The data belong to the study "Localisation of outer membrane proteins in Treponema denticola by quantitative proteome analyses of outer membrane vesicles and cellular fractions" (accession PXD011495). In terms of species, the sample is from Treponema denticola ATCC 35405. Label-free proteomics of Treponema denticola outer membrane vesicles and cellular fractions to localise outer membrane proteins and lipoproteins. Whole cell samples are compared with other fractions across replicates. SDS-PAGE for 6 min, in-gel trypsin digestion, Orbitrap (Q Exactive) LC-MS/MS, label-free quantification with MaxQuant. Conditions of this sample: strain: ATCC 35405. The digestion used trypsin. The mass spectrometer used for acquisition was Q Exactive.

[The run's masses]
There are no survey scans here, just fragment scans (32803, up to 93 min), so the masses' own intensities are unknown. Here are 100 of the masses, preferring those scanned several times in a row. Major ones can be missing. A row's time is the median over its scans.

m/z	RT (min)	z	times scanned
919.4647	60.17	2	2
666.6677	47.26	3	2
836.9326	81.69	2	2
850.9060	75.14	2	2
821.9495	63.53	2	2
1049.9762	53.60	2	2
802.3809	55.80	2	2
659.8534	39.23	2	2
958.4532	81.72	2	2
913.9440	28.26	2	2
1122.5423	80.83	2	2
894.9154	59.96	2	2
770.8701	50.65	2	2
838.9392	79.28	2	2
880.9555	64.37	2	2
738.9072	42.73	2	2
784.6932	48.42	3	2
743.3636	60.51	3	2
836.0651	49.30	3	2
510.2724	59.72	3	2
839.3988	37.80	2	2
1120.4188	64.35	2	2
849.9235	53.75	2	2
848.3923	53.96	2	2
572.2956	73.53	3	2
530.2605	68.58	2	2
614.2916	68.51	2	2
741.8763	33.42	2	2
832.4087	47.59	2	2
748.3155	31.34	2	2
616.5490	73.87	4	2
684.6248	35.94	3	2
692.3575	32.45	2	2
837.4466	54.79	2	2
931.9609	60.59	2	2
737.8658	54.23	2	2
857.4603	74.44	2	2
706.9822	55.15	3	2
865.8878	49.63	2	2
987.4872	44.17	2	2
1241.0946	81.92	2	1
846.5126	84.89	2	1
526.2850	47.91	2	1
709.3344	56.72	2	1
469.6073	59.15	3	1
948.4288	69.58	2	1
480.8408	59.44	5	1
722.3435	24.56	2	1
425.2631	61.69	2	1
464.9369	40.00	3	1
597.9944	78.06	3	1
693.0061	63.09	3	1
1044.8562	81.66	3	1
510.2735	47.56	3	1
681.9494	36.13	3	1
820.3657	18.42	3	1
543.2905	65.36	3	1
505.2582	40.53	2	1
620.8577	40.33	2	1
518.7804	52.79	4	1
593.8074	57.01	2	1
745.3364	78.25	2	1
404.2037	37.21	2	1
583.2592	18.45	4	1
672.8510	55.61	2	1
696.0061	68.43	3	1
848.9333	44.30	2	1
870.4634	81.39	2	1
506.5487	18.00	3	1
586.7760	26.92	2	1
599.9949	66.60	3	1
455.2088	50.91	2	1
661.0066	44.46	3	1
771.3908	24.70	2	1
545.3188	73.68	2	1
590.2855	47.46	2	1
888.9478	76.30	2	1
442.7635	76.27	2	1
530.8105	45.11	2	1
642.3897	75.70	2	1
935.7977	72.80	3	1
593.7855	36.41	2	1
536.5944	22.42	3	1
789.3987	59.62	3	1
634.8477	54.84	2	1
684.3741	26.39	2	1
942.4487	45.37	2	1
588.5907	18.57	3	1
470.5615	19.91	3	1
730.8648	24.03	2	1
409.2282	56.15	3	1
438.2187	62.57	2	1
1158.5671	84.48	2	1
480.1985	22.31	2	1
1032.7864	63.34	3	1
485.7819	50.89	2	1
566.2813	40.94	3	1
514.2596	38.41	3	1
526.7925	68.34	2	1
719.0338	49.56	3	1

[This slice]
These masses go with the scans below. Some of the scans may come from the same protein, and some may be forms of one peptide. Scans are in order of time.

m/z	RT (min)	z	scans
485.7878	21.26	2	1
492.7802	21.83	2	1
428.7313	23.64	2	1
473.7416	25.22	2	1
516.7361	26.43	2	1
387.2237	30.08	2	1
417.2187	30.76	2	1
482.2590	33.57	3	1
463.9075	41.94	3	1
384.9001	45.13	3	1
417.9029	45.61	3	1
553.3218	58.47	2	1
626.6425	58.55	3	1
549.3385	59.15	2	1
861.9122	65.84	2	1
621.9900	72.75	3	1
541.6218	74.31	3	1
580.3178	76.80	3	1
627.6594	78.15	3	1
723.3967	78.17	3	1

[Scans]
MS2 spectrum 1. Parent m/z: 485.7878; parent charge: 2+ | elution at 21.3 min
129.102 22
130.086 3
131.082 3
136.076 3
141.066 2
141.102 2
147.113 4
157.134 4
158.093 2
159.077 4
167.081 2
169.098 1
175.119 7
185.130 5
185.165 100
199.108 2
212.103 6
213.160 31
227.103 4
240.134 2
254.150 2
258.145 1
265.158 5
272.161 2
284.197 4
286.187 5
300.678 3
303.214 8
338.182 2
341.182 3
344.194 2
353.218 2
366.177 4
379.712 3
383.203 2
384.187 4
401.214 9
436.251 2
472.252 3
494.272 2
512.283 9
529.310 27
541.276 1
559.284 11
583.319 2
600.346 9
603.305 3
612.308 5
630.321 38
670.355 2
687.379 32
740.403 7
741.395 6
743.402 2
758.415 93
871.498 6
What it could be: {"VIASAPERK": "99%"}
Fragment matches:
129.102 22 y1-H2O
130.086 3 y1-NH3
131.082 3 internal-AS-CO
136.076 3 none
141.066 2 internal-AS-H2O
141.102 2 internal-AP-CO
147.113 4 y1
157.134 4 internal-IA-CO
158.093 2 none
159.077 4 internal-AS
167.081 2 none
169.098 1 internal-AP
175.119 7 none
185.130 5 internal-IA
185.165 100 a2
199.108 2 internal-PE-CO
212.103 6 none
213.160 31 b2
227.103 4 internal-PE
240.134 2 none
254.150 2 internal-IAS-H2O
258.145 1 none
265.158 5 y4 2+
272.161 2 internal-IAS
284.197 4 b3
286.187 5 y2-NH3
300.678 3 y5 2+
303.214 8 y2
338.182 2 none
341.182 3 none
344.194 2 y6 2+
353.218 2 b4-H2O
366.177 4 none
379.712 3 y7 2+
383.203 2 internal-PER
384.187 4 none
401.214 9 none
436.251 2 y8 2+
472.252 3 none
494.272 2 none
512.283 9 y4-NH3
529.310 27 y4
541.276 1 none
559.284 11 none
583.319 2 y5-NH3
600.346 9 y5
603.305 3 none
612.308 5 none
630.321 38 none
670.355 2 y6-NH3
687.379 32 y6
740.403 7 y7-H2O
741.395 6 y7-NH3
743.402 2 none
758.415 93 y7
871.498 6 y8

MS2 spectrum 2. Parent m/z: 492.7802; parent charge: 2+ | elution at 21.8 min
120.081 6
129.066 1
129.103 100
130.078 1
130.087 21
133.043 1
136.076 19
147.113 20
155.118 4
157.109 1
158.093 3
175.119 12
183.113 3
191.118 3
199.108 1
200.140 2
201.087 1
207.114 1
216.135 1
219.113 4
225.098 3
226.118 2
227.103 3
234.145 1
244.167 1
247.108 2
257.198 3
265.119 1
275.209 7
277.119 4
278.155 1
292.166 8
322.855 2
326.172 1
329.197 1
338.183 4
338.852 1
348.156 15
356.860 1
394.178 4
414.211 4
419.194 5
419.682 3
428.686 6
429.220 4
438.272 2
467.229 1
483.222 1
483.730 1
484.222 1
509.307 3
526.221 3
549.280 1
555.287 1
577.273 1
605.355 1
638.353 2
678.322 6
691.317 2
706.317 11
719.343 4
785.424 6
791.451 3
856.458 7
What it could be: {"KAFEAYKK": "99%"}
Fragment matches:
120.081 6 immonium F
129.066 1 none
129.103 100 y1-H2O
130.078 1 none
130.087 21 y1-NH3
133.043 1 none
136.076 19 immonium Y
147.113 20 y1
155.118 4 none
157.109 1 none
158.093 3 none
175.119 12 none
183.113 3 b2-NH3
191.118 3 none
199.108 1 none
200.140 2 b2
201.087 1 none
207.114 1 none
216.135 1 none
219.113 4 none
225.098 3 none
226.118 2 none
227.103 3 none
234.145 1 none
244.167 1 none
247.108 2 none
257.198 3 y2-H2O
265.119 1 none
275.209 7 y2
277.119 4 none
278.155 1 none
292.166 8 none
322.855 2 none
326.172 1 none
329.197 1 b3-H2O
338.183 4 none
338.852 1 none
348.156 15 internal-AFE
356.860 1 none
394.178 4 none
414.211 4 none
419.194 5 internal-AFEA
419.682 3 none
428.686 6 none
429.220 4 none
438.272 2 y3
467.229 1 none
483.222 1 none
483.730 1 none
484.222 1 none
509.307 3 y4
526.221 3 none
549.280 1 none
555.287 1 none
577.273 1 none
605.355 1 none
638.353 2 y5
678.322 6 none
691.317 2 none
706.317 11 none
719.343 4 none
785.424 6 y6
791.451 3 none
856.458 7 y7

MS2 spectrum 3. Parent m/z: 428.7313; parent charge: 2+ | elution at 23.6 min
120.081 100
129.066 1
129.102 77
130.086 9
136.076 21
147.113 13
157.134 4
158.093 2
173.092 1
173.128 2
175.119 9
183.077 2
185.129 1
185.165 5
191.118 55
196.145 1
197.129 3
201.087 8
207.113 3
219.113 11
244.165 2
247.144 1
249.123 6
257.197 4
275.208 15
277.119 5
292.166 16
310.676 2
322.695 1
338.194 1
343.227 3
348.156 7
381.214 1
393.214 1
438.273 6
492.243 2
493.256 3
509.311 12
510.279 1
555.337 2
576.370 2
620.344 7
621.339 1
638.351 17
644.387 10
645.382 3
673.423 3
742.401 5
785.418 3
Against scan 2, this peptide measures about 128.10 Da lighter. Shared peaks include that scan's y1, y2, y3, y4, y5 and y6.
What it could be: {"AFEAYKK": "99%"}
Fragment matches:
120.081 100 immonium F
129.066 1 none
129.102 77 y1-H2O
130.086 9 y1-NH3
136.076 21 immonium Y
147.113 13 y1
157.134 4 none
158.093 2 none
173.092 1 internal-EA-CO
173.128 2 none
175.119 9 none
183.077 2 internal-EA-H2O
185.129 1 none
185.165 5 none
191.118 55 a2
196.145 1 none
197.129 3 none
201.087 8 internal-EA
207.113 3 none
219.113 11 b2
244.165 2 none
247.144 1 none
249.123 6 internal-FE-CO
257.197 4 y2-H2O
275.208 15 y2
277.119 5 internal-FE
292.166 16 internal-YK
310.676 2 y5-H2O 2+
322.695 1 none
338.194 1 none
343.227 3 none
348.156 7 b3
381.214 1 none
393.214 1 y6 2+
438.273 6 y3
492.243 2 internal-EAYK
493.256 3 none
509.311 12 y4
510.279 1 none
555.337 2 none
576.370 2 none
620.344 7 y5-H2O
621.339 1 none
638.351 17 y5
644.387 10 none
645.382 3 none
673.423 3 none
742.401 5 none
785.418 3 y6

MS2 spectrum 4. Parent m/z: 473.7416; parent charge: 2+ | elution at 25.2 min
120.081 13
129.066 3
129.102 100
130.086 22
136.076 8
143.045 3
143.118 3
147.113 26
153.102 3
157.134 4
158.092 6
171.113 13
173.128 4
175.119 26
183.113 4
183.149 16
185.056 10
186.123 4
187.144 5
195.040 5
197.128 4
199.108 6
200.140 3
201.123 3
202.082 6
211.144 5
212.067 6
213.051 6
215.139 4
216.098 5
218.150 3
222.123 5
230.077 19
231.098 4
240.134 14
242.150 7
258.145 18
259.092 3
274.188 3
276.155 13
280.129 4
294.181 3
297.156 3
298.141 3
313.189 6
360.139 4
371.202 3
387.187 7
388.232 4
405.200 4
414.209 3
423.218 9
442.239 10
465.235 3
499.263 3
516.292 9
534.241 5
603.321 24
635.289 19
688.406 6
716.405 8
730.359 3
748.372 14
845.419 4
What it could be: {"TPLTEEEK": "99%"}
Fragment matches:
120.081 13 none
129.066 3 none
129.102 100 y1-H2O
130.086 22 y1-NH3
136.076 8 none
143.045 3 none
143.118 3 none
147.113 26 y1
153.102 3 none
157.134 4 none
158.092 6 none
171.113 13 a2
173.128 4 none
175.119 26 none
183.113 4 none
183.149 16 none
185.056 10 none
186.123 4 none
187.144 5 none
195.040 5 none
197.128 4 none
199.108 6 b2
200.140 3 none
201.123 3 none
202.082 6 none
211.144 5 none
212.067 6 none
213.051 6 none
215.139 4 none
216.098 5 none
218.150 3 none
222.123 5 none
230.077 19 none
231.098 4 none
240.134 14 none
242.150 7 none
258.145 18 y2-H2O
259.092 3 none
274.188 3 none
276.155 13 y2
280.129 4 none
294.181 3 b3-H2O
297.156 3 none
298.141 3 none
313.189 6 none
360.139 4 internal-TEE
371.202 3 none
387.187 7 y3-H2O
388.232 4 none
405.200 4 y3
414.209 3 y7-H2O 2+
423.218 9 y7 2+
442.239 10 none
465.235 3 none
499.263 3 none
516.292 9 none
534.241 5 y4
603.321 24 none
635.289 19 y5
688.406 6 none
716.405 8 none
730.359 3 y6-H2O
748.372 14 y6
845.419 4 y7

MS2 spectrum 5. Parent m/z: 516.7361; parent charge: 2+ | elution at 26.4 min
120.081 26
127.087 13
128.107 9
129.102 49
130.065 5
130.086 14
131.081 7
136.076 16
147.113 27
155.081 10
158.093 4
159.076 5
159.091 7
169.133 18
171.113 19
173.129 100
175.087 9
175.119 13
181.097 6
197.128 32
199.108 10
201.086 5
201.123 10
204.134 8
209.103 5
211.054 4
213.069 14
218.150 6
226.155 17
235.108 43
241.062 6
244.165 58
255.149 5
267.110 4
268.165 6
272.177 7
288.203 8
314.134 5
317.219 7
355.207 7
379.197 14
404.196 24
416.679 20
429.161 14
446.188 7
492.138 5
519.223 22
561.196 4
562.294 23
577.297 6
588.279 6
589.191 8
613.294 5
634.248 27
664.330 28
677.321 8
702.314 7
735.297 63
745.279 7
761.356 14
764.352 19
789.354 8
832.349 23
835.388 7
What it could be: {"SIPTDDC(cam)PK": "99%"}
Fragment matches:
120.081 26 none
127.087 13 none
128.107 9 none
129.102 49 y1-H2O
130.065 5 none
130.086 14 y1-NH3
131.081 7 none
136.076 16 none
147.113 27 y1
155.081 10 none
158.093 4 none
159.076 5 none
159.091 7 none
169.133 18 none
171.113 19 none
173.129 100 a2
175.087 9 none
175.119 13 none
181.097 6 none
197.128 32 none
199.108 10 none
201.086 5 none
201.123 10 b2
204.134 8 none
209.103 5 none
211.054 4 none
213.069 14 none
218.150 6 none
226.155 17 y2-H2O
235.108 43 none
241.062 6 none
244.165 58 y2
255.149 5 none
267.110 4 none
268.165 6 none
272.177 7 none
288.203 8 none
314.134 5 internal-PTD
317.219 7 none
355.207 7 none
379.197 14 none
404.196 24 y3
416.679 20 y7 2+
429.161 14 internal-PTDD
446.188 7 none
492.138 5 internal-TDDC(cam)
519.223 22 y4
561.196 4 none
562.294 23 none
577.297 6 none
588.279 6 none
589.191 8 internal-PTDDC(cam)
613.294 5 none
634.248 27 y5
664.330 28 none
677.321 8 none
702.314 7 none
735.297 63 y6
745.279 7 none
761.356 14 none
764.352 19 none
789.354 8 none
832.349 23 y7
835.388 7 none

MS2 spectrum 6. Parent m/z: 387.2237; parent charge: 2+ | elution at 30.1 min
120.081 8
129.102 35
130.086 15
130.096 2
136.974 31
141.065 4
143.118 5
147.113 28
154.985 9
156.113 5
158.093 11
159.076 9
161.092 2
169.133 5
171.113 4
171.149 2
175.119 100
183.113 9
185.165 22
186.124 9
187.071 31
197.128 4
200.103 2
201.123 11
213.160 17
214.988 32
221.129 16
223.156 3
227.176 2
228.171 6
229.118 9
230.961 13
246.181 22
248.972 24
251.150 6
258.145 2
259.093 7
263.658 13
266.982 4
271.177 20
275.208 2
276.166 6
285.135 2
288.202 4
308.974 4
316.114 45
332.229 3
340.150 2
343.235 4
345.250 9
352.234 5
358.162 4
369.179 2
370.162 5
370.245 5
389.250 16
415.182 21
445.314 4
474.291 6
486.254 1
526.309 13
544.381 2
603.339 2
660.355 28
What it could be: {"IGEEVVK": "99%"}
Fragment matches:
120.081 8 none
129.102 35 y1-H2O
130.086 15 y1-NH3
130.096 2 none
136.974 31 none
141.065 4 none
143.118 5 a2
147.113 28 y1
154.985 9 none
156.113 5 none
158.093 11 none
159.076 9 none
161.092 2 none
169.133 5 none
171.113 4 b2
171.149 2 none
175.119 100 none
183.113 9 none
185.165 22 none
186.124 9 none
187.071 31 none
197.128 4 none
200.103 2 none
201.123 11 none
213.160 17 none
214.988 32 none
221.129 16 none
223.156 3 none
227.176 2 none
228.171 6 y2-H2O
229.118 9 none
230.961 13 none
246.181 22 y2
248.972 24 none
251.150 6 none
258.145 2 none
259.093 7 none
263.658 13 none
266.982 4 none
271.177 20 none
275.208 2 none
276.166 6 none
285.135 2 none
288.202 4 none
308.974 4 none
316.114 45 none
332.229 3 none
340.150 2 none
343.235 4 none
345.250 9 y3
352.234 5 none
358.162 4 none
369.179 2 none
370.162 5 none
370.245 5 none
389.250 16 none
415.182 21 none
445.314 4 none
474.291 6 y4
486.254 1 none
526.309 13 none
544.381 2 none
603.339 2 y5
660.355 28 y6

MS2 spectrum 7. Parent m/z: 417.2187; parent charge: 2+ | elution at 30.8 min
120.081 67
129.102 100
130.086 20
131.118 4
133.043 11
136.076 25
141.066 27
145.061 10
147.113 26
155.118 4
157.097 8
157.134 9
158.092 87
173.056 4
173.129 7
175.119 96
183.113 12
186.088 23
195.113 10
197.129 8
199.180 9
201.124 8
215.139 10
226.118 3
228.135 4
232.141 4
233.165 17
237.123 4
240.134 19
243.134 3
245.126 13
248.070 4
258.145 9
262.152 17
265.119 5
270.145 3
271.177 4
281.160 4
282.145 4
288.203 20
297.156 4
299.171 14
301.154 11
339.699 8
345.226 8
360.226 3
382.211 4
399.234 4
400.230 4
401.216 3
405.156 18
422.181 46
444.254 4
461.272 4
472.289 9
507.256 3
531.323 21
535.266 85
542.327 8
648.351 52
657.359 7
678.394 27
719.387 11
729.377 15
What it could be: {"NALLC(cam)SR": "99%"}
Fragment matches:
120.081 67 none
129.102 100 none
130.086 20 none
131.118 4 none
133.043 11 immonium C(cam)
136.076 25 none
141.066 27 none
145.061 10 none
147.113 26 none
155.118 4 none
157.097 8 none
157.134 9 none
158.092 87 a2
173.056 4 none
173.129 7 none
175.119 96 y1
183.113 12 none
186.088 23 b2
195.113 10 none
197.129 8 none
199.180 9 none
201.124 8 none
215.139 10 none
226.118 3 none
228.135 4 none
232.141 4 none
233.165 17 none
237.123 4 none
240.134 19 none
243.134 3 none
245.126 13 y2-NH3
248.070 4 internal-C(cam)S
258.145 9 none
262.152 17 y2
265.119 5 none
270.145 3 none
271.177 4 a3
281.160 4 b3-H2O
282.145 4 b3-NH3
288.203 20 none
297.156 4 none
299.171 14 b3
301.154 11 none
339.699 8 none
345.226 8 none
360.226 3 none
382.211 4 none
399.234 4 none
400.230 4 none
401.216 3 none
405.156 18 y3-NH3
422.181 46 y3
444.254 4 none
461.272 4 none
472.289 9 none
507.256 3 none
531.323 21 none
535.266 85 y4
542.327 8 none
648.351 52 y5
657.359 7 none
678.394 27 none
719.387 11 y6
729.377 15 none

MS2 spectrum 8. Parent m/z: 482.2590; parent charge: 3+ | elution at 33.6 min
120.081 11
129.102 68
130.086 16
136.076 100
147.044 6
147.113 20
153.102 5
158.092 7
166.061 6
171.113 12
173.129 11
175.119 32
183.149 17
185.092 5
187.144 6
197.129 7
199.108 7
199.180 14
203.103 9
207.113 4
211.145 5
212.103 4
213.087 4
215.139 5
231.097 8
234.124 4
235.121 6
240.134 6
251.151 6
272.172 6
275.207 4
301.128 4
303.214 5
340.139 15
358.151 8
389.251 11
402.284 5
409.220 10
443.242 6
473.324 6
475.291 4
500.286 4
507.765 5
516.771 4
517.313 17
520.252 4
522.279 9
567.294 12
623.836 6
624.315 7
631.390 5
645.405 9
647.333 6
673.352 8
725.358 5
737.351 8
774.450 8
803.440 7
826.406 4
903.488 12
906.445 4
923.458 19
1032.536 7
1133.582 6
Relative to scan 4, the neutral mass is about 498.29 Da heavier. Shared peaks include scan 4's b2. Moved by the same mass: that scan's y1 to 645.405 (y5 here), y2 to 774.450 (y6 here), y3 to 903.488 (y7 here), y4 to 1032.536 (y8 here), y5 to 1133.582 (y9 here).
What it could be: {"TPLTEEEKQTIR": "99%"}
Fragment matches:
120.081 11 none
129.102 68 none
130.086 16 none
136.076 100 none
147.044 6 none
147.113 20 none
153.102 5 none
158.092 7 y1-NH3
166.061 6 none
171.113 12 a2
173.129 11 none
175.119 32 y1
183.149 17 none
185.092 5 none
187.144 6 none
197.129 7 none
199.108 7 b2
199.180 14 none
203.103 9 none
207.113 4 none
211.145 5 none
212.103 4 none
213.087 4 none
215.139 5 none
231.097 8 none
234.124 4 none
235.121 6 none
240.134 6 none
251.151 6 none
272.172 6 none
275.207 4 none
301.128 4 none
303.214 5 none
340.139 15 none
358.151 8 none
389.251 11 y3
402.284 5 none
409.220 10 none
443.242 6 y7-H2O 2+
473.324 6 none
475.291 4 none
500.286 4 y4-NH3
507.765 5 y8-H2O 2+
516.771 4 y8 2+
517.313 17 y4
520.252 4 b9-NH3 2+
522.279 9 none
567.294 12 y9 2+
623.836 6 y10 2+
624.315 7 none
631.390 5 none
645.405 9 y5
647.333 6 none
673.352 8 none
725.358 5 none
737.351 8 none
774.450 8 y6
803.440 7 none
826.406 4 none
903.488 12 y7
906.445 4 none
923.458 19 none
1032.536 7 y8
1133.582 6 y9
Likely interfering peptide: YGYHPTTSQSFR (3+), giving y3 409.220, y5 624.315, y6 725.358, y7 826.406, y8 923.458

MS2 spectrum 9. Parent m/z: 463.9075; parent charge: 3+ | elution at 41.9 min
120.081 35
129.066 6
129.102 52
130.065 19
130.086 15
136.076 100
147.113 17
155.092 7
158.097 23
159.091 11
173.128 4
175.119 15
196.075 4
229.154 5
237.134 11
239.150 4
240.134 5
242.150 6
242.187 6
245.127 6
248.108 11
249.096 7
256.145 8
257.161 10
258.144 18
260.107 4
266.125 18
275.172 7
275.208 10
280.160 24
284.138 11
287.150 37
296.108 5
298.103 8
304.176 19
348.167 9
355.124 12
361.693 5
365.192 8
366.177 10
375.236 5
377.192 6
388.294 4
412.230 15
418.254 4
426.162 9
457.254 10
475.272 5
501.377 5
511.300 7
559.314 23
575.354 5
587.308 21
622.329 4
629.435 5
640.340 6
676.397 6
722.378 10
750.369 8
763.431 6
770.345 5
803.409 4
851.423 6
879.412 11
What it could be: {"FRPWYEVHQK": "99%"}
Fragment matches:
120.081 35 immonium F
129.066 6 none
129.102 52 y1-H2O
130.065 19 none
130.086 15 y1-NH3
136.076 100 immonium Y
147.113 17 y1
155.092 7 none
158.097 23 none
159.091 11 immonium W
173.128 4 none
175.119 15 none
196.075 4 none
229.154 5 none
237.134 11 internal-VH
239.150 4 none
240.134 5 none
242.150 6 none
242.187 6 none
245.127 6 none
248.108 11 none
249.096 7 none
256.145 8 internal-PW-CO
257.161 10 y2-H2O
258.144 18 y2-NH3
260.107 4 none
266.125 18 internal-HQ
275.172 7 y2
275.208 10 none
280.160 24 none
284.138 11 internal-PW
287.150 37 b2-NH3
296.108 5 none
298.103 8 none
304.176 19 b2
348.167 9 internal-EVH-H2O
355.124 12 none
361.693 5 none
365.192 8 internal-VHQ
366.177 10 internal-EVH
375.236 5 none
377.192 6 none
388.294 4 none
412.230 15 y3
418.254 4 none
426.162 9 none
457.254 10 none
475.272 5 none
501.377 5 none
511.300 7 y4
559.314 23 a4
575.354 5 none
587.308 21 b4
622.329 4 y5-H2O
629.435 5 none
640.340 6 y5
676.397 6 none
722.378 10 a5
750.369 8 b5
763.431 6 none
770.345 5 none
803.409 4 y6
851.423 6 a6
879.412 11 b6

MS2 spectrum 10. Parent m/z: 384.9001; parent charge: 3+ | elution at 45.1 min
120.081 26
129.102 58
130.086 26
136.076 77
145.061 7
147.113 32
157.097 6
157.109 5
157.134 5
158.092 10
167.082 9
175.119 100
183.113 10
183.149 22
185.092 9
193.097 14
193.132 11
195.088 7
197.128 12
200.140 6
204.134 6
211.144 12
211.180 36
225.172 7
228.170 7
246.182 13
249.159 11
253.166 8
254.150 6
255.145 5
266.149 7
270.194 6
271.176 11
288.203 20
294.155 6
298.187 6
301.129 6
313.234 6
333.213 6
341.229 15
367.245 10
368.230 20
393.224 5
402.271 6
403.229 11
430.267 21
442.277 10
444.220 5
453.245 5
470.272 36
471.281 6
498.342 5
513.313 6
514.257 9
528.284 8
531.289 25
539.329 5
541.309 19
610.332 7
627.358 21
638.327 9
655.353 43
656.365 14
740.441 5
What it could be: {"RLAEANLPIR": "99%"}
Fragment matches:
120.081 26 none
129.102 58 none
130.086 26 none
136.076 77 none
145.061 7 none
147.113 32 none
157.097 6 none
157.109 5 y1-H2O
157.134 5 none
158.092 10 y1-NH3
167.082 9 none
175.119 100 y1
183.113 10 none
183.149 22 none
185.092 9 none
193.097 14 none
193.132 11 y3 2+
195.088 7 none
197.128 12 none
200.140 6 none
204.134 6 none
211.144 12 none
211.180 36 none
225.172 7 none
228.170 7 none
246.182 13 none
249.159 11 none
253.166 8 b2-NH3
254.150 6 none
255.145 5 none
266.149 7 none
270.194 6 b2
271.176 11 y2-NH3
288.203 20 y2
294.155 6 none
298.187 6 none
301.129 6 none
313.234 6 a3
333.213 6 none
341.229 15 b3
367.245 10 y3-H2O
368.230 20 y3-NH3
393.224 5 none
402.271 6 none
403.229 11 none
430.267 21 none
442.277 10 a4
444.220 5 none
453.245 5 b4-NH3
470.272 36 b4
471.281 6 none
498.342 5 y4
513.313 6 a5
514.257 9 none
528.284 8 none
531.289 25 none
539.329 5 none
541.309 19 b5
610.332 7 none
627.358 21 a6
638.327 9 b6-NH3
655.353 43 b6
656.365 14 none
740.441 5 none

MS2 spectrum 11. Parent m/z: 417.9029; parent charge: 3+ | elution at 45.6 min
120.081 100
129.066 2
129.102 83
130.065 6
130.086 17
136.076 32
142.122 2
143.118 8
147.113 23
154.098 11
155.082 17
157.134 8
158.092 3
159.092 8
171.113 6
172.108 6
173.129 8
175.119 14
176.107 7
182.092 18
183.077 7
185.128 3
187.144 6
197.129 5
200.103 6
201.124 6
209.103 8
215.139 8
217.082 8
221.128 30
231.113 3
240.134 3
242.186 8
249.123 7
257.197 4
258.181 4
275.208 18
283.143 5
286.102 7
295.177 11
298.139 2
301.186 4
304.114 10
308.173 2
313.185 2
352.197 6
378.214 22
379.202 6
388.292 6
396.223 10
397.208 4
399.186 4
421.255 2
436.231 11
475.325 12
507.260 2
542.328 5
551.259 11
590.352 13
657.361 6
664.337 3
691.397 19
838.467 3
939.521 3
What it could be: {"QALTFTDSLKK": "99%"}
Fragment matches:
120.081 100 immonium F
129.066 2 none
129.102 83 y1-H2O
130.065 6 none
130.086 17 y1-NH3
136.076 32 none
142.122 2 none
143.118 8 none
147.113 23 y1
154.098 11 none
155.082 17 none
157.134 8 internal-AL-CO
158.092 3 none
159.092 8 none
171.113 6 none
172.108 6 a2
173.129 8 internal-SL-CO
175.119 14 none
176.107 7 none
182.092 18 b2-H2O
183.077 7 b2-NH3
185.128 3 internal-AL
187.144 6 internal-LT-CO
197.129 5 internal-LT-H2O
200.103 6 b2
201.124 6 internal-SL
209.103 8 none
215.139 8 internal-LT
217.082 8 internal-TD
221.128 30 internal-TF-CO
231.113 3 internal-TF-H2O
240.134 3 none
242.186 8 internal-LK
249.123 7 internal-TF
257.197 4 y2-H2O
258.181 4 y2-NH3
275.208 18 y2
283.143 5 none
286.102 7 internal-TDS-H2O
295.177 11 b3-H2O
298.139 2 none
301.186 4 none
304.114 10 internal-TDS
308.173 2 none
313.185 2 b3
352.197 6 none
378.214 22 none
379.202 6 none
388.292 6 y3
396.223 10 b4-H2O
397.208 4 b4-NH3
399.186 4 none
421.255 2 none
436.231 11 none
475.325 12 y4
507.260 2 none
542.328 5 none
551.259 11 none
590.352 13 y5
657.361 6 none
664.337 3 none
691.397 19 y6
838.467 3 y7
939.521 3 y8

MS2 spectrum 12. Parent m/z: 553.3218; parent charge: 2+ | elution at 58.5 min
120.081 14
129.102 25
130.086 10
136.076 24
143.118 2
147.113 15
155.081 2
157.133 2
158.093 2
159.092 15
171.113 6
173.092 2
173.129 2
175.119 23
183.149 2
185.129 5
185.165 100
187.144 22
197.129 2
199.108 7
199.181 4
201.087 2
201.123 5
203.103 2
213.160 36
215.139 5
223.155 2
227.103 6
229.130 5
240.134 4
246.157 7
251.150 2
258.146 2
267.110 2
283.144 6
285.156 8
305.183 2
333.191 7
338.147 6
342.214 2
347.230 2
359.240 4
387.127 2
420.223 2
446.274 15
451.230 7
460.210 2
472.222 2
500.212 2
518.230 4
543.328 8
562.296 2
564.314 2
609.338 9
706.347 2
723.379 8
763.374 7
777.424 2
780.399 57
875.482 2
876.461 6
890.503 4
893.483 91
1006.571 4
What it could be: {"VILGNYSLAR": "99%"}
Fragment matches:
120.081 14 none
129.102 25 none
130.086 10 none
136.076 24 immonium Y
143.118 2 internal-LG-CO
147.113 15 none
155.081 2 none
157.133 2 internal-LA-CO
158.093 2 y1-NH3
159.092 15 none
171.113 6 internal-LG
173.092 2 none
173.129 2 internal-SL-CO
175.119 23 y1
183.149 2 none
185.129 5 internal-LA
185.165 100 a2
187.144 22 none
197.129 2 none
199.108 7 none
199.181 4 none
201.087 2 none
201.123 5 internal-SL
203.103 2 none
213.160 36 b2
215.139 5 none
223.155 2 none
227.103 6 none
229.130 5 y2-NH3
240.134 4 none
246.157 7 y2
251.150 2 none
258.146 2 none
267.110 2 none
283.144 6 none
285.156 8 internal-LGN
305.183 2 none
333.191 7 none
338.147 6 none
342.214 2 y3-NH3
347.230 2 none
359.240 4 y3
387.127 2 none
420.223 2 none
446.274 15 y4
451.230 7 none
460.210 2 none
472.222 2 none
500.212 2 none
518.230 4 none
543.328 8 none
562.296 2 none
564.314 2 none
609.338 9 y5
706.347 2 y6-NH3
723.379 8 y6
763.374 7 y7-NH3
777.424 2 none
780.399 57 y7
875.482 2 y8-H2O
876.461 6 y8-NH3
890.503 4 none
893.483 91 y8
1006.571 4 y9

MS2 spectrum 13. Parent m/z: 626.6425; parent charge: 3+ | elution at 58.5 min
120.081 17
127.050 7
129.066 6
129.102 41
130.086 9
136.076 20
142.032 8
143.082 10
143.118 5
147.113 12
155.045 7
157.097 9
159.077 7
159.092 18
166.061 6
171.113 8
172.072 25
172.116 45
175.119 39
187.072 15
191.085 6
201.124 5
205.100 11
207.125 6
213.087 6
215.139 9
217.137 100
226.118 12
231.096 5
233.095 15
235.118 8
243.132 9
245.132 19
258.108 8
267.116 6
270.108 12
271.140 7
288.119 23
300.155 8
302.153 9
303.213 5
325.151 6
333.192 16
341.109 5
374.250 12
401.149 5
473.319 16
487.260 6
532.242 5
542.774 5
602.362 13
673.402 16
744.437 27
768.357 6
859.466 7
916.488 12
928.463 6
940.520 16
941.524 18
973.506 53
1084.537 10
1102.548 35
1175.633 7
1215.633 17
What it could be: {"MLGETMLEGGDAAEVAKR": "99%"}
Fragment matches:
120.081 17 none
127.050 7 none
129.066 6 none
129.102 41 none
130.086 9 none
136.076 20 none
142.032 8 none
143.082 10 internal-AA
143.118 5 internal-LG-CO
147.113 12 none
155.045 7 none
157.097 9 none
159.077 7 internal-GE-CO
159.092 18 none
166.061 6 none
171.113 8 internal-LG
172.072 25 none
172.116 45 none
175.119 39 y1
187.072 15 internal-GE
191.085 6 none
201.124 5 none
205.100 11 internal-TM-CO
207.125 6 none
213.087 6 internal-ET-H2O
215.139 9 internal-LE-CO
217.137 100 a2
226.118 12 none
231.096 5 internal-ET
233.095 15 internal-TM
235.118 8 none
243.132 9 internal-LE
245.132 19 b2
258.108 8 internal-DAA
267.116 6 none
270.108 12 internal-GET-H2O
271.140 7 none
288.119 23 internal-GET
300.155 8 internal-LGE
302.153 9 b3
303.213 5 y2
325.151 6 none
333.192 16 none
341.109 5 none
374.250 12 y3
401.149 5 none
473.319 16 y4
487.260 6 y10 2+
532.242 5 b5
542.774 5 y11-H2O 2+
602.362 13 y5
673.402 16 y6
744.437 27 y7
768.357 6 none
859.466 7 y8
916.488 12 y9
928.463 6 none
940.520 16 none
941.524 18 none
973.506 53 y10
1084.537 10 y11-H2O
1102.548 35 y11
1175.633 7 none
1215.633 17 y12

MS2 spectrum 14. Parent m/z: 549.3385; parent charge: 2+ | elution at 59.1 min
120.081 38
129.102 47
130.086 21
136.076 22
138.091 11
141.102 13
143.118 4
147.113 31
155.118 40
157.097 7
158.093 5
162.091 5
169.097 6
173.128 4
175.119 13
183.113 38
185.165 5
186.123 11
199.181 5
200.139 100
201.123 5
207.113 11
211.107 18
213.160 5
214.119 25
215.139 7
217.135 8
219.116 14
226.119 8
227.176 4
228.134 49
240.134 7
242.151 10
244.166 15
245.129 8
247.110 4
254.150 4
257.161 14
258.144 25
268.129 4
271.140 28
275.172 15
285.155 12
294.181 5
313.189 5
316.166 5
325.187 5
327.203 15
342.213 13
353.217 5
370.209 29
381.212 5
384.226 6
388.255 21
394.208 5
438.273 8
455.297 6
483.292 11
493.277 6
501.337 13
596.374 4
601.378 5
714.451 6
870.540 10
What it could be: {"NLGVNVIIQK": "99%"}
Fragment matches:
120.081 38 none
129.102 47 y1-H2O
130.086 21 y1-NH3
136.076 22 none
138.091 11 none
141.102 13 none
143.118 4 none
147.113 31 y1
155.118 40 none
157.097 7 none
158.093 5 none
162.091 5 none
169.097 6 none
173.128 4 none
175.119 13 none
183.113 38 none
185.165 5 none
186.123 11 none
199.181 5 none
200.139 100 a2
201.123 5 none
207.113 11 none
211.107 18 b2-NH3
213.160 5 none
214.119 25 none
215.139 7 none
217.135 8 none
219.116 14 none
226.119 8 none
227.176 4 none
228.134 49 b2
240.134 7 none
242.151 10 none
244.166 15 none
245.129 8 none
247.110 4 none
254.150 4 none
257.161 14 a3
258.144 25 y2-NH3
268.129 4 b3-NH3
271.140 28 internal-GVN
275.172 15 y2
285.155 12 b3
294.181 5 none
313.189 5 internal-VNV
316.166 5 none
325.187 5 none
327.203 15 internal-NVI
342.213 13 none
353.217 5 none
370.209 29 internal-GVNV
381.212 5 none
384.226 6 b4
388.255 21 y3
394.208 5 none
438.273 8 none
455.297 6 none
483.292 11 none
493.277 6 none
501.337 13 y4
596.374 4 none
601.378 5 none
714.451 6 y6
870.540 10 y8

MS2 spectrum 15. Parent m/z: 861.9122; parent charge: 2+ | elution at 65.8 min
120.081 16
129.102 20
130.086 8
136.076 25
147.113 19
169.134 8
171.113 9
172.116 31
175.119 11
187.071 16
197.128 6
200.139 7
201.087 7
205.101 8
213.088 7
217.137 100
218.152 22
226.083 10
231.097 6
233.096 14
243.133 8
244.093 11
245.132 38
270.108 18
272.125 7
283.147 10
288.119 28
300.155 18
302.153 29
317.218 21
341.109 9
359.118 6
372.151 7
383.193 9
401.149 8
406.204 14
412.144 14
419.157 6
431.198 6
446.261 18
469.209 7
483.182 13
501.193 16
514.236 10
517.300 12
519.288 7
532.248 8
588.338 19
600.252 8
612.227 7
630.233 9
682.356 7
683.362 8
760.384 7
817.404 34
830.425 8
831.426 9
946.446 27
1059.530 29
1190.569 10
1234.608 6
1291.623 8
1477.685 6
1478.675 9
What it could be: {"MLGETMLEGGDAAEVAK with an M+1 precursor": "99%"}
Fragment matches:
120.081 16 none
129.102 20 y1-H2O
130.086 8 y1-NH3
136.076 25 none
147.113 19 y1
169.134 8 none
171.113 9 internal-LG
172.116 31 none
175.119 11 none
187.071 16 internal-GE
197.128 6 none
200.139 7 y2-H2O
201.087 7 internal-AE
205.101 8 internal-TM-CO
213.088 7 internal-ET-H2O
217.137 100 a2
218.152 22 y2
226.083 10 internal-EGG-H2O
231.097 6 internal-ET
233.096 14 internal-TM
243.133 8 internal-LE
244.093 11 internal-EGG
245.132 38 b2
270.108 18 internal-GET-H2O
272.125 7 internal-AAE
283.147 10 none
288.119 28 internal-GET
300.155 18 internal-LGE
302.153 29 b3
317.218 21 y3
341.109 9 none
359.118 6 internal-EGGD
372.151 7 none
383.193 9 none
401.149 8 none
406.204 14 none
412.144 14 none
419.157 6 internal-GETM
431.198 6 b4
446.261 18 y4
469.209 7 none
483.182 13 none
501.193 16 none
514.236 10 b5-H2O
517.300 12 y5
519.288 7 none
532.248 8 b5
588.338 19 y6
600.252 8 none
612.227 7 none
630.233 9 none
682.356 7 none
683.362 8 none
760.384 7 y8
817.404 34 y9
830.425 8 none
831.426 9 none
946.446 27 y10
1059.530 29 y11
1190.569 10 y12
1234.608 6 none
1291.623 8 y13
1477.685 6 y15
1478.675 9 none

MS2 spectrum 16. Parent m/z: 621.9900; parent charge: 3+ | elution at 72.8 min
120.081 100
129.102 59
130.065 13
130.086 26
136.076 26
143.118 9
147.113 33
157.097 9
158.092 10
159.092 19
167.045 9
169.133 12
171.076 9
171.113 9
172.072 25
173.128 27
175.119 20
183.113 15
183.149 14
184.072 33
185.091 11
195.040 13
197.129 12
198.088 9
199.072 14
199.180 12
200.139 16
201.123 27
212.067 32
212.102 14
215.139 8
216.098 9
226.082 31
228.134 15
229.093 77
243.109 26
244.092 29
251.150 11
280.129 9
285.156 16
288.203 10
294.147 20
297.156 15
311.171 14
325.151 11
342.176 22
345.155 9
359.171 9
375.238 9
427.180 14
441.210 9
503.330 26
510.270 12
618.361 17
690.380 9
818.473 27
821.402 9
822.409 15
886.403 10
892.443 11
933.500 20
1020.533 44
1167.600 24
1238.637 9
What it could be: {"NNILGNAFSDSLDSIRK": "99%"}
Fragment matches:
120.081 100 immonium F
129.102 59 y1-H2O
130.065 13 none
130.086 26 y1-NH3
136.076 26 none
143.118 9 none
147.113 33 y1
157.097 9 none
158.092 10 none
159.092 19 none
167.045 9 none
169.133 12 none
171.076 9 none
171.113 9 none
172.072 25 none
173.128 27 none
175.119 20 none
183.113 15 none
183.149 14 none
184.072 33 none
185.091 11 none
195.040 13 none
197.129 12 none
198.088 9 none
199.072 14 none
199.180 12 none
200.139 16 y3-NH3 2+
201.123 27 none
212.067 32 b2-NH3
212.102 14 none
215.139 8 none
216.098 9 none
226.082 31 none
228.134 15 none
229.093 77 b2
243.109 26 internal-GNA
244.092 29 none
251.150 11 none
280.129 9 none
285.156 16 internal-LGN
288.203 10 none
294.147 20 none
297.156 15 none
311.171 14 none
325.151 11 b3-NH3
342.176 22 b3
345.155 9 none
359.171 9 none
375.238 9 none
427.180 14 none
441.210 9 none
503.330 26 y4
510.270 12 none
618.361 17 y5
690.380 9 none
818.473 27 y7
821.402 9 none
822.409 15 none
886.403 10 none
892.443 11 none
933.500 20 y8
1020.533 44 y9
1167.600 24 y10
1238.637 9 y11

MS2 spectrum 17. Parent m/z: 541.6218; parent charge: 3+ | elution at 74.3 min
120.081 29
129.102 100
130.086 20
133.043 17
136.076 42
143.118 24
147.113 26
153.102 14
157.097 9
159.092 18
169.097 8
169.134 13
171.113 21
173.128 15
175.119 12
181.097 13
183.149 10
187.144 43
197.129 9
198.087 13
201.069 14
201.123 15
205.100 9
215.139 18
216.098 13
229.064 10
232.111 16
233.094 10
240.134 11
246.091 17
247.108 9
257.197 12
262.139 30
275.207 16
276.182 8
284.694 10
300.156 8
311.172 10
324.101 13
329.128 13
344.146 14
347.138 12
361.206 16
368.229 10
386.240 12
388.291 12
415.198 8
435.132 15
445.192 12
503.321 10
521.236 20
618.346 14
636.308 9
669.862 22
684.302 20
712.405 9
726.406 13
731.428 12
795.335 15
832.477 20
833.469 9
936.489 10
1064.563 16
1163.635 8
What it could be: {"MNTIVTMTLDDLKK": "99%"}
Fragment matches:
120.081 29 none
129.102 100 y1-H2O
130.086 20 y1-NH3
133.043 17 none
136.076 42 none
143.118 24 none
147.113 26 y1
153.102 14 none
157.097 9 none
159.092 18 none
169.097 8 none
169.134 13 none
171.113 21 none
173.128 15 none
175.119 12 none
181.097 13 none
183.149 10 none
187.144 43 none
197.129 9 none
198.087 13 none
201.069 14 none
201.123 15 none
205.100 9 none
215.139 18 none
216.098 13 none
229.064 10 b2-NH3
232.111 16 none
233.094 10 none
240.134 11 none
246.091 17 b2
247.108 9 none
257.197 12 y2-H2O
262.139 30 none
275.207 16 y2
276.182 8 none
284.694 10 none
300.156 8 none
311.172 10 none
324.101 13 none
329.128 13 b3-H2O
344.146 14 none
347.138 12 b3
361.206 16 none
368.229 10 none
386.240 12 none
388.291 12 y3
415.198 8 none
435.132 15 none
445.192 12 none
503.321 10 y4
521.236 20 none
618.346 14 y5
636.308 9 none
669.862 22 none
684.302 20 none
712.405 9 none
726.406 13 none
731.428 12 y6
795.335 15 none
832.477 20 y7
833.469 9 none
936.489 10 none
1064.563 16 y9
1163.635 8 y10

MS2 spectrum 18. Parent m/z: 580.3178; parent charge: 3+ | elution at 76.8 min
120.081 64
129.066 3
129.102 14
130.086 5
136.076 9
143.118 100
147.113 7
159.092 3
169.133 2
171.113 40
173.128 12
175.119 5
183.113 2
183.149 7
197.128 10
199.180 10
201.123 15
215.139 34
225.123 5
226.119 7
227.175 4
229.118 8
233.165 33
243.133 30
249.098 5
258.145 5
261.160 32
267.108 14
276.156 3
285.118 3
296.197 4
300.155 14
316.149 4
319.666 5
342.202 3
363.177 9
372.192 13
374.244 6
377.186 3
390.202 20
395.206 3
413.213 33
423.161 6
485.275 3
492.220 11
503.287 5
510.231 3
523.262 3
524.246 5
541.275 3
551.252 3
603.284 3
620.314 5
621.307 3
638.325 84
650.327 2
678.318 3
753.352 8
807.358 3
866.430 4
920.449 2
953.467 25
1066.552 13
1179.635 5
What it could be: {"AVEIFLISLDPQHEK": "99%"}
Fragment matches:
120.081 64 immonium F
129.066 3 none
129.102 14 y1-H2O
130.086 5 y1-NH3
136.076 9 none
143.118 100 a2
147.113 7 y1
159.092 3 none
169.133 2 none
171.113 40 b2
173.128 12 internal-IS-CO
175.119 5 none
183.113 2 internal-IS-H2O
183.149 7 none
197.128 10 none
199.180 10 internal-LI-CO
201.123 15 internal-IS
215.139 34 internal-EI-CO
225.123 5 internal-EI-H2O
226.119 7 internal-PQ
227.175 4 internal-LI
229.118 8 internal-VE
233.165 33 internal-IF-CO
243.133 30 internal-EI
249.098 5 internal-HE-H2O
258.145 5 y2-H2O
261.160 32 internal-IF
267.108 14 internal-HE
276.156 3 y2
285.118 3 none
296.197 4 none
300.155 14 b3
316.149 4 internal-SLD
319.666 5 y5 2+
342.202 3 internal-VEI
363.177 9 internal-PQH
372.192 13 internal-EIF-H2O
374.244 6 internal-IFL
377.186 3 none
390.202 20 internal-EIF
395.206 3 y3-H2O
413.213 33 y3
423.161 6 none
485.275 3 none
492.220 11 internal-PQHE
503.287 5 internal-EIFL
510.231 3 none
523.262 3 y4-H2O
524.246 5 y4-NH3
541.275 3 y4
551.252 3 none
603.284 3 none
620.314 5 y5-H2O
621.307 3 none
638.325 84 y5
650.327 2 none
678.318 3 none
753.352 8 y6
807.358 3 none
866.430 4 y7
920.449 2 none
953.467 25 y8
1066.552 13 y9
1179.635 5 y10

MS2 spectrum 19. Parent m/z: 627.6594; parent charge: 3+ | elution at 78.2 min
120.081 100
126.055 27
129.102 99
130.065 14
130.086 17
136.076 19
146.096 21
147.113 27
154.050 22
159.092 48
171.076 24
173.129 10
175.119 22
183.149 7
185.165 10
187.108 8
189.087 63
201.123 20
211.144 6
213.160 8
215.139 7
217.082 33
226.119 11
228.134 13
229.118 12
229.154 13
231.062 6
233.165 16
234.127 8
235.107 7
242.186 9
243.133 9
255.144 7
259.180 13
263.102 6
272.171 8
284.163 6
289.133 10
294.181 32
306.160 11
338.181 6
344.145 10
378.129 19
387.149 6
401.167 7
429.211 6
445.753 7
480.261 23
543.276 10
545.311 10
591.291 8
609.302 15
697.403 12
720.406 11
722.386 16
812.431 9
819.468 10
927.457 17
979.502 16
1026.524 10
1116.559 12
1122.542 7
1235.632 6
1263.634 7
What it could be: {"SETSIKIDADVLEWFK": "99%"}
Fragment matches:
120.081 100 immonium F
126.055 27 none
129.102 99 y1-H2O
130.065 14 none
130.086 17 y1-NH3
136.076 19 none
146.096 21 none
147.113 27 y1
154.050 22 none
159.092 48 immonium W
171.076 24 none
173.129 10 none
175.119 22 none
183.149 7 none
185.165 10 none
187.108 8 none
189.087 63 a2
201.123 20 none
211.144 6 none
213.160 8 none
215.139 7 none
217.082 33 b2
226.119 11 none
228.134 13 none
229.118 12 none
229.154 13 none
231.062 6 none
233.165 16 none
234.127 8 none
235.107 7 none
242.186 9 none
243.133 9 none
255.144 7 none
259.180 13 none
263.102 6 none
272.171 8 none
284.163 6 none
289.133 10 none
294.181 32 y2
306.160 11 none
338.181 6 none
344.145 10 none
378.129 19 none
387.149 6 b4-H2O
401.167 7 internal-DADV
429.211 6 b8-NH3 2+
445.753 7 none
480.261 23 y3
543.276 10 none
545.311 10 none
591.291 8 y4-H2O
609.302 15 y4
697.403 12 none
720.406 11 none
722.386 16 y5
812.431 9 none
819.468 10 none
927.457 17 none
979.502 16 none
1026.524 10 none
1116.559 12 none
1122.542 7 y9
1235.632 6 y10
1263.634 7 none

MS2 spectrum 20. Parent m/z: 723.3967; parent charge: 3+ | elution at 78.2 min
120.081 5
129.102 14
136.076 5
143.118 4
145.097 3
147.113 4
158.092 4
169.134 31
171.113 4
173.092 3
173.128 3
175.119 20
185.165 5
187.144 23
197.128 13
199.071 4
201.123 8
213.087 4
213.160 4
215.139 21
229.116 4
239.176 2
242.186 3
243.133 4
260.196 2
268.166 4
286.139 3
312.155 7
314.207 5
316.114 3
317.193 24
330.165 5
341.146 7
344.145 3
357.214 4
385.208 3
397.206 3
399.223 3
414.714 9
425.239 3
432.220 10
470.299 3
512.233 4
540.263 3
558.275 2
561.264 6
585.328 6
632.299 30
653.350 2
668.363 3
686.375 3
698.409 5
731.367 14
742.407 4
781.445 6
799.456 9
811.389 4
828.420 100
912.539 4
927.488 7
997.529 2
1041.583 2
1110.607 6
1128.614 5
What it could be: {"LKDIDLTIESLVPVAEDAAR": "99%"}
Fragment matches:
120.081 5 none
129.102 14 none
136.076 5 none
143.118 4 internal-VA-CO
145.097 3 none
147.113 4 none
158.092 4 y1-NH3
169.134 31 internal-VP-CO
171.113 4 internal-VA
173.092 3 none
173.128 3 internal-SL-CO
175.119 20 y1
185.165 5 internal-LV-CO
187.144 23 internal-LT-CO
197.128 13 internal-VP
199.071 4 none
201.123 8 internal-SL
213.087 4 none
213.160 4 internal-LV
215.139 21 internal-LT
229.116 4 internal-DI
239.176 2 none
242.186 3 b2
243.133 4 internal-IE
260.196 2 none
268.166 4 internal-PVA
286.139 3 none
312.155 7 internal-DLT-H2O
314.207 5 none
316.114 3 internal-AED
317.193 24 y3
330.165 5 internal-DLT
341.146 7 none
344.145 3 internal-DID
357.214 4 b3
385.208 3 none
397.206 3 internal-PVAE
399.223 3 none
414.714 9 y8 2+
425.239 3 none
432.220 10 y4
470.299 3 b4
512.233 4 internal-PVAED
540.263 3 none
558.275 2 none
561.264 6 y5
585.328 6 b5
632.299 30 y6
653.350 2 none
668.363 3 none
686.375 3 none
698.409 5 b6
731.367 14 y7
742.407 4 none
781.445 6 b7-H2O
799.456 9 b7
811.389 4 y8-NH3
828.420 100 y8
912.539 4 b8
927.488 7 y9
997.529 2 b19 2+
1041.583 2 b9
1110.607 6 b10-H2O
1128.614 5 b10

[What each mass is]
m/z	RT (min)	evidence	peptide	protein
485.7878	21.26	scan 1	VIASAPERK	Conserved domain protein (Q73LE6)
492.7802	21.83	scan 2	KAFEAYKK	Conserved domain protein (Q73LE6)
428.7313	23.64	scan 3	AFEAYKK	Conserved domain protein (Q73LE6)
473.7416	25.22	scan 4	TPLTEEEK	BrnA antitoxin family protein (Q73M75)
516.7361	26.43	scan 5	SIPTDDC(cam)PK	BrnA antitoxin family protein (Q73M75)
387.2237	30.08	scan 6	IGEEVVK	Alcohol dehydrogenase, iron-containing (Q73RN4)
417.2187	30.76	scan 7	NALLC(cam)SR	Conserved domain protein (Q73LE6)
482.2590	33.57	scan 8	TPLTEEEKQTIR	BrnA antitoxin family protein (Q73M75)
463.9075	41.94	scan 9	FRPWYEVHQK	BrnA antitoxin family protein (Q73M75)
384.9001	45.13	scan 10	RLAEANLPIR	Alcohol dehydrogenase, iron-containing (Q73RN4)
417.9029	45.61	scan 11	QALTFTDSLKK	Conserved domain protein (Q73LE6)
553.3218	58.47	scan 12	VILGNYSLAR	Alcohol dehydrogenase, iron-containing (Q73RN4)
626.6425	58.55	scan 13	MLGETMLEGGDAAEVAKR	Alcohol dehydrogenase, iron-containing (Q73RN4)
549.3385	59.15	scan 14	NLGVNVIIQK	Conserved domain protein (Q73LE6)
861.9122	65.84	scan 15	MLGETMLEGGDAAEVAK with an M+1 precursor	Alcohol dehydrogenase, iron-containing (Q73RN4)
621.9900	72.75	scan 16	NNILGNAFSDSLDSIRK	Conserved domain protein (Q73LE6)
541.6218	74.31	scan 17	MNTIVTMTLDDLKK	BrnA antitoxin family protein (Q73M75)
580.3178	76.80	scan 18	AVEIFLISLDPQHEK	Alcohol dehydrogenase, iron-containing (Q73RN4)
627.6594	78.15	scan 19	SETSIKIDADVLEWFK	BrnA antitoxin family protein (Q73M75)
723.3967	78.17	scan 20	LKDIDLTIESLVPVAEDAAR	Alcohol dehydrogenase, iron-containing (Q73RN4)

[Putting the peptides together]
- Scans 1, 2, 3, 7, 11, 14 and 16: 7 peptides of Conserved domain protein (TDE_1919, Q73LE6). These scans cover residues 205-211, 336-344, 381-391, 420-429 and 478-502 of its 523 residues.
- Scans 4, 5, 8, 9, 17 and 19: 6 peptides of BrnA antitoxin family protein (TDE_1634, Q73M75). These scans cover residues 1-26, 30-38 and 47-72 of its 92 residues.
- Scans 6, 10, 12, 13, 15, 18 and 20: 7 peptides of Alcohol dehydrogenase, iron-containing (TDE_0051, Q73RN4). These scans cover residues 12-28, 218-232, 305-322 and 330-359 of its 383 residues.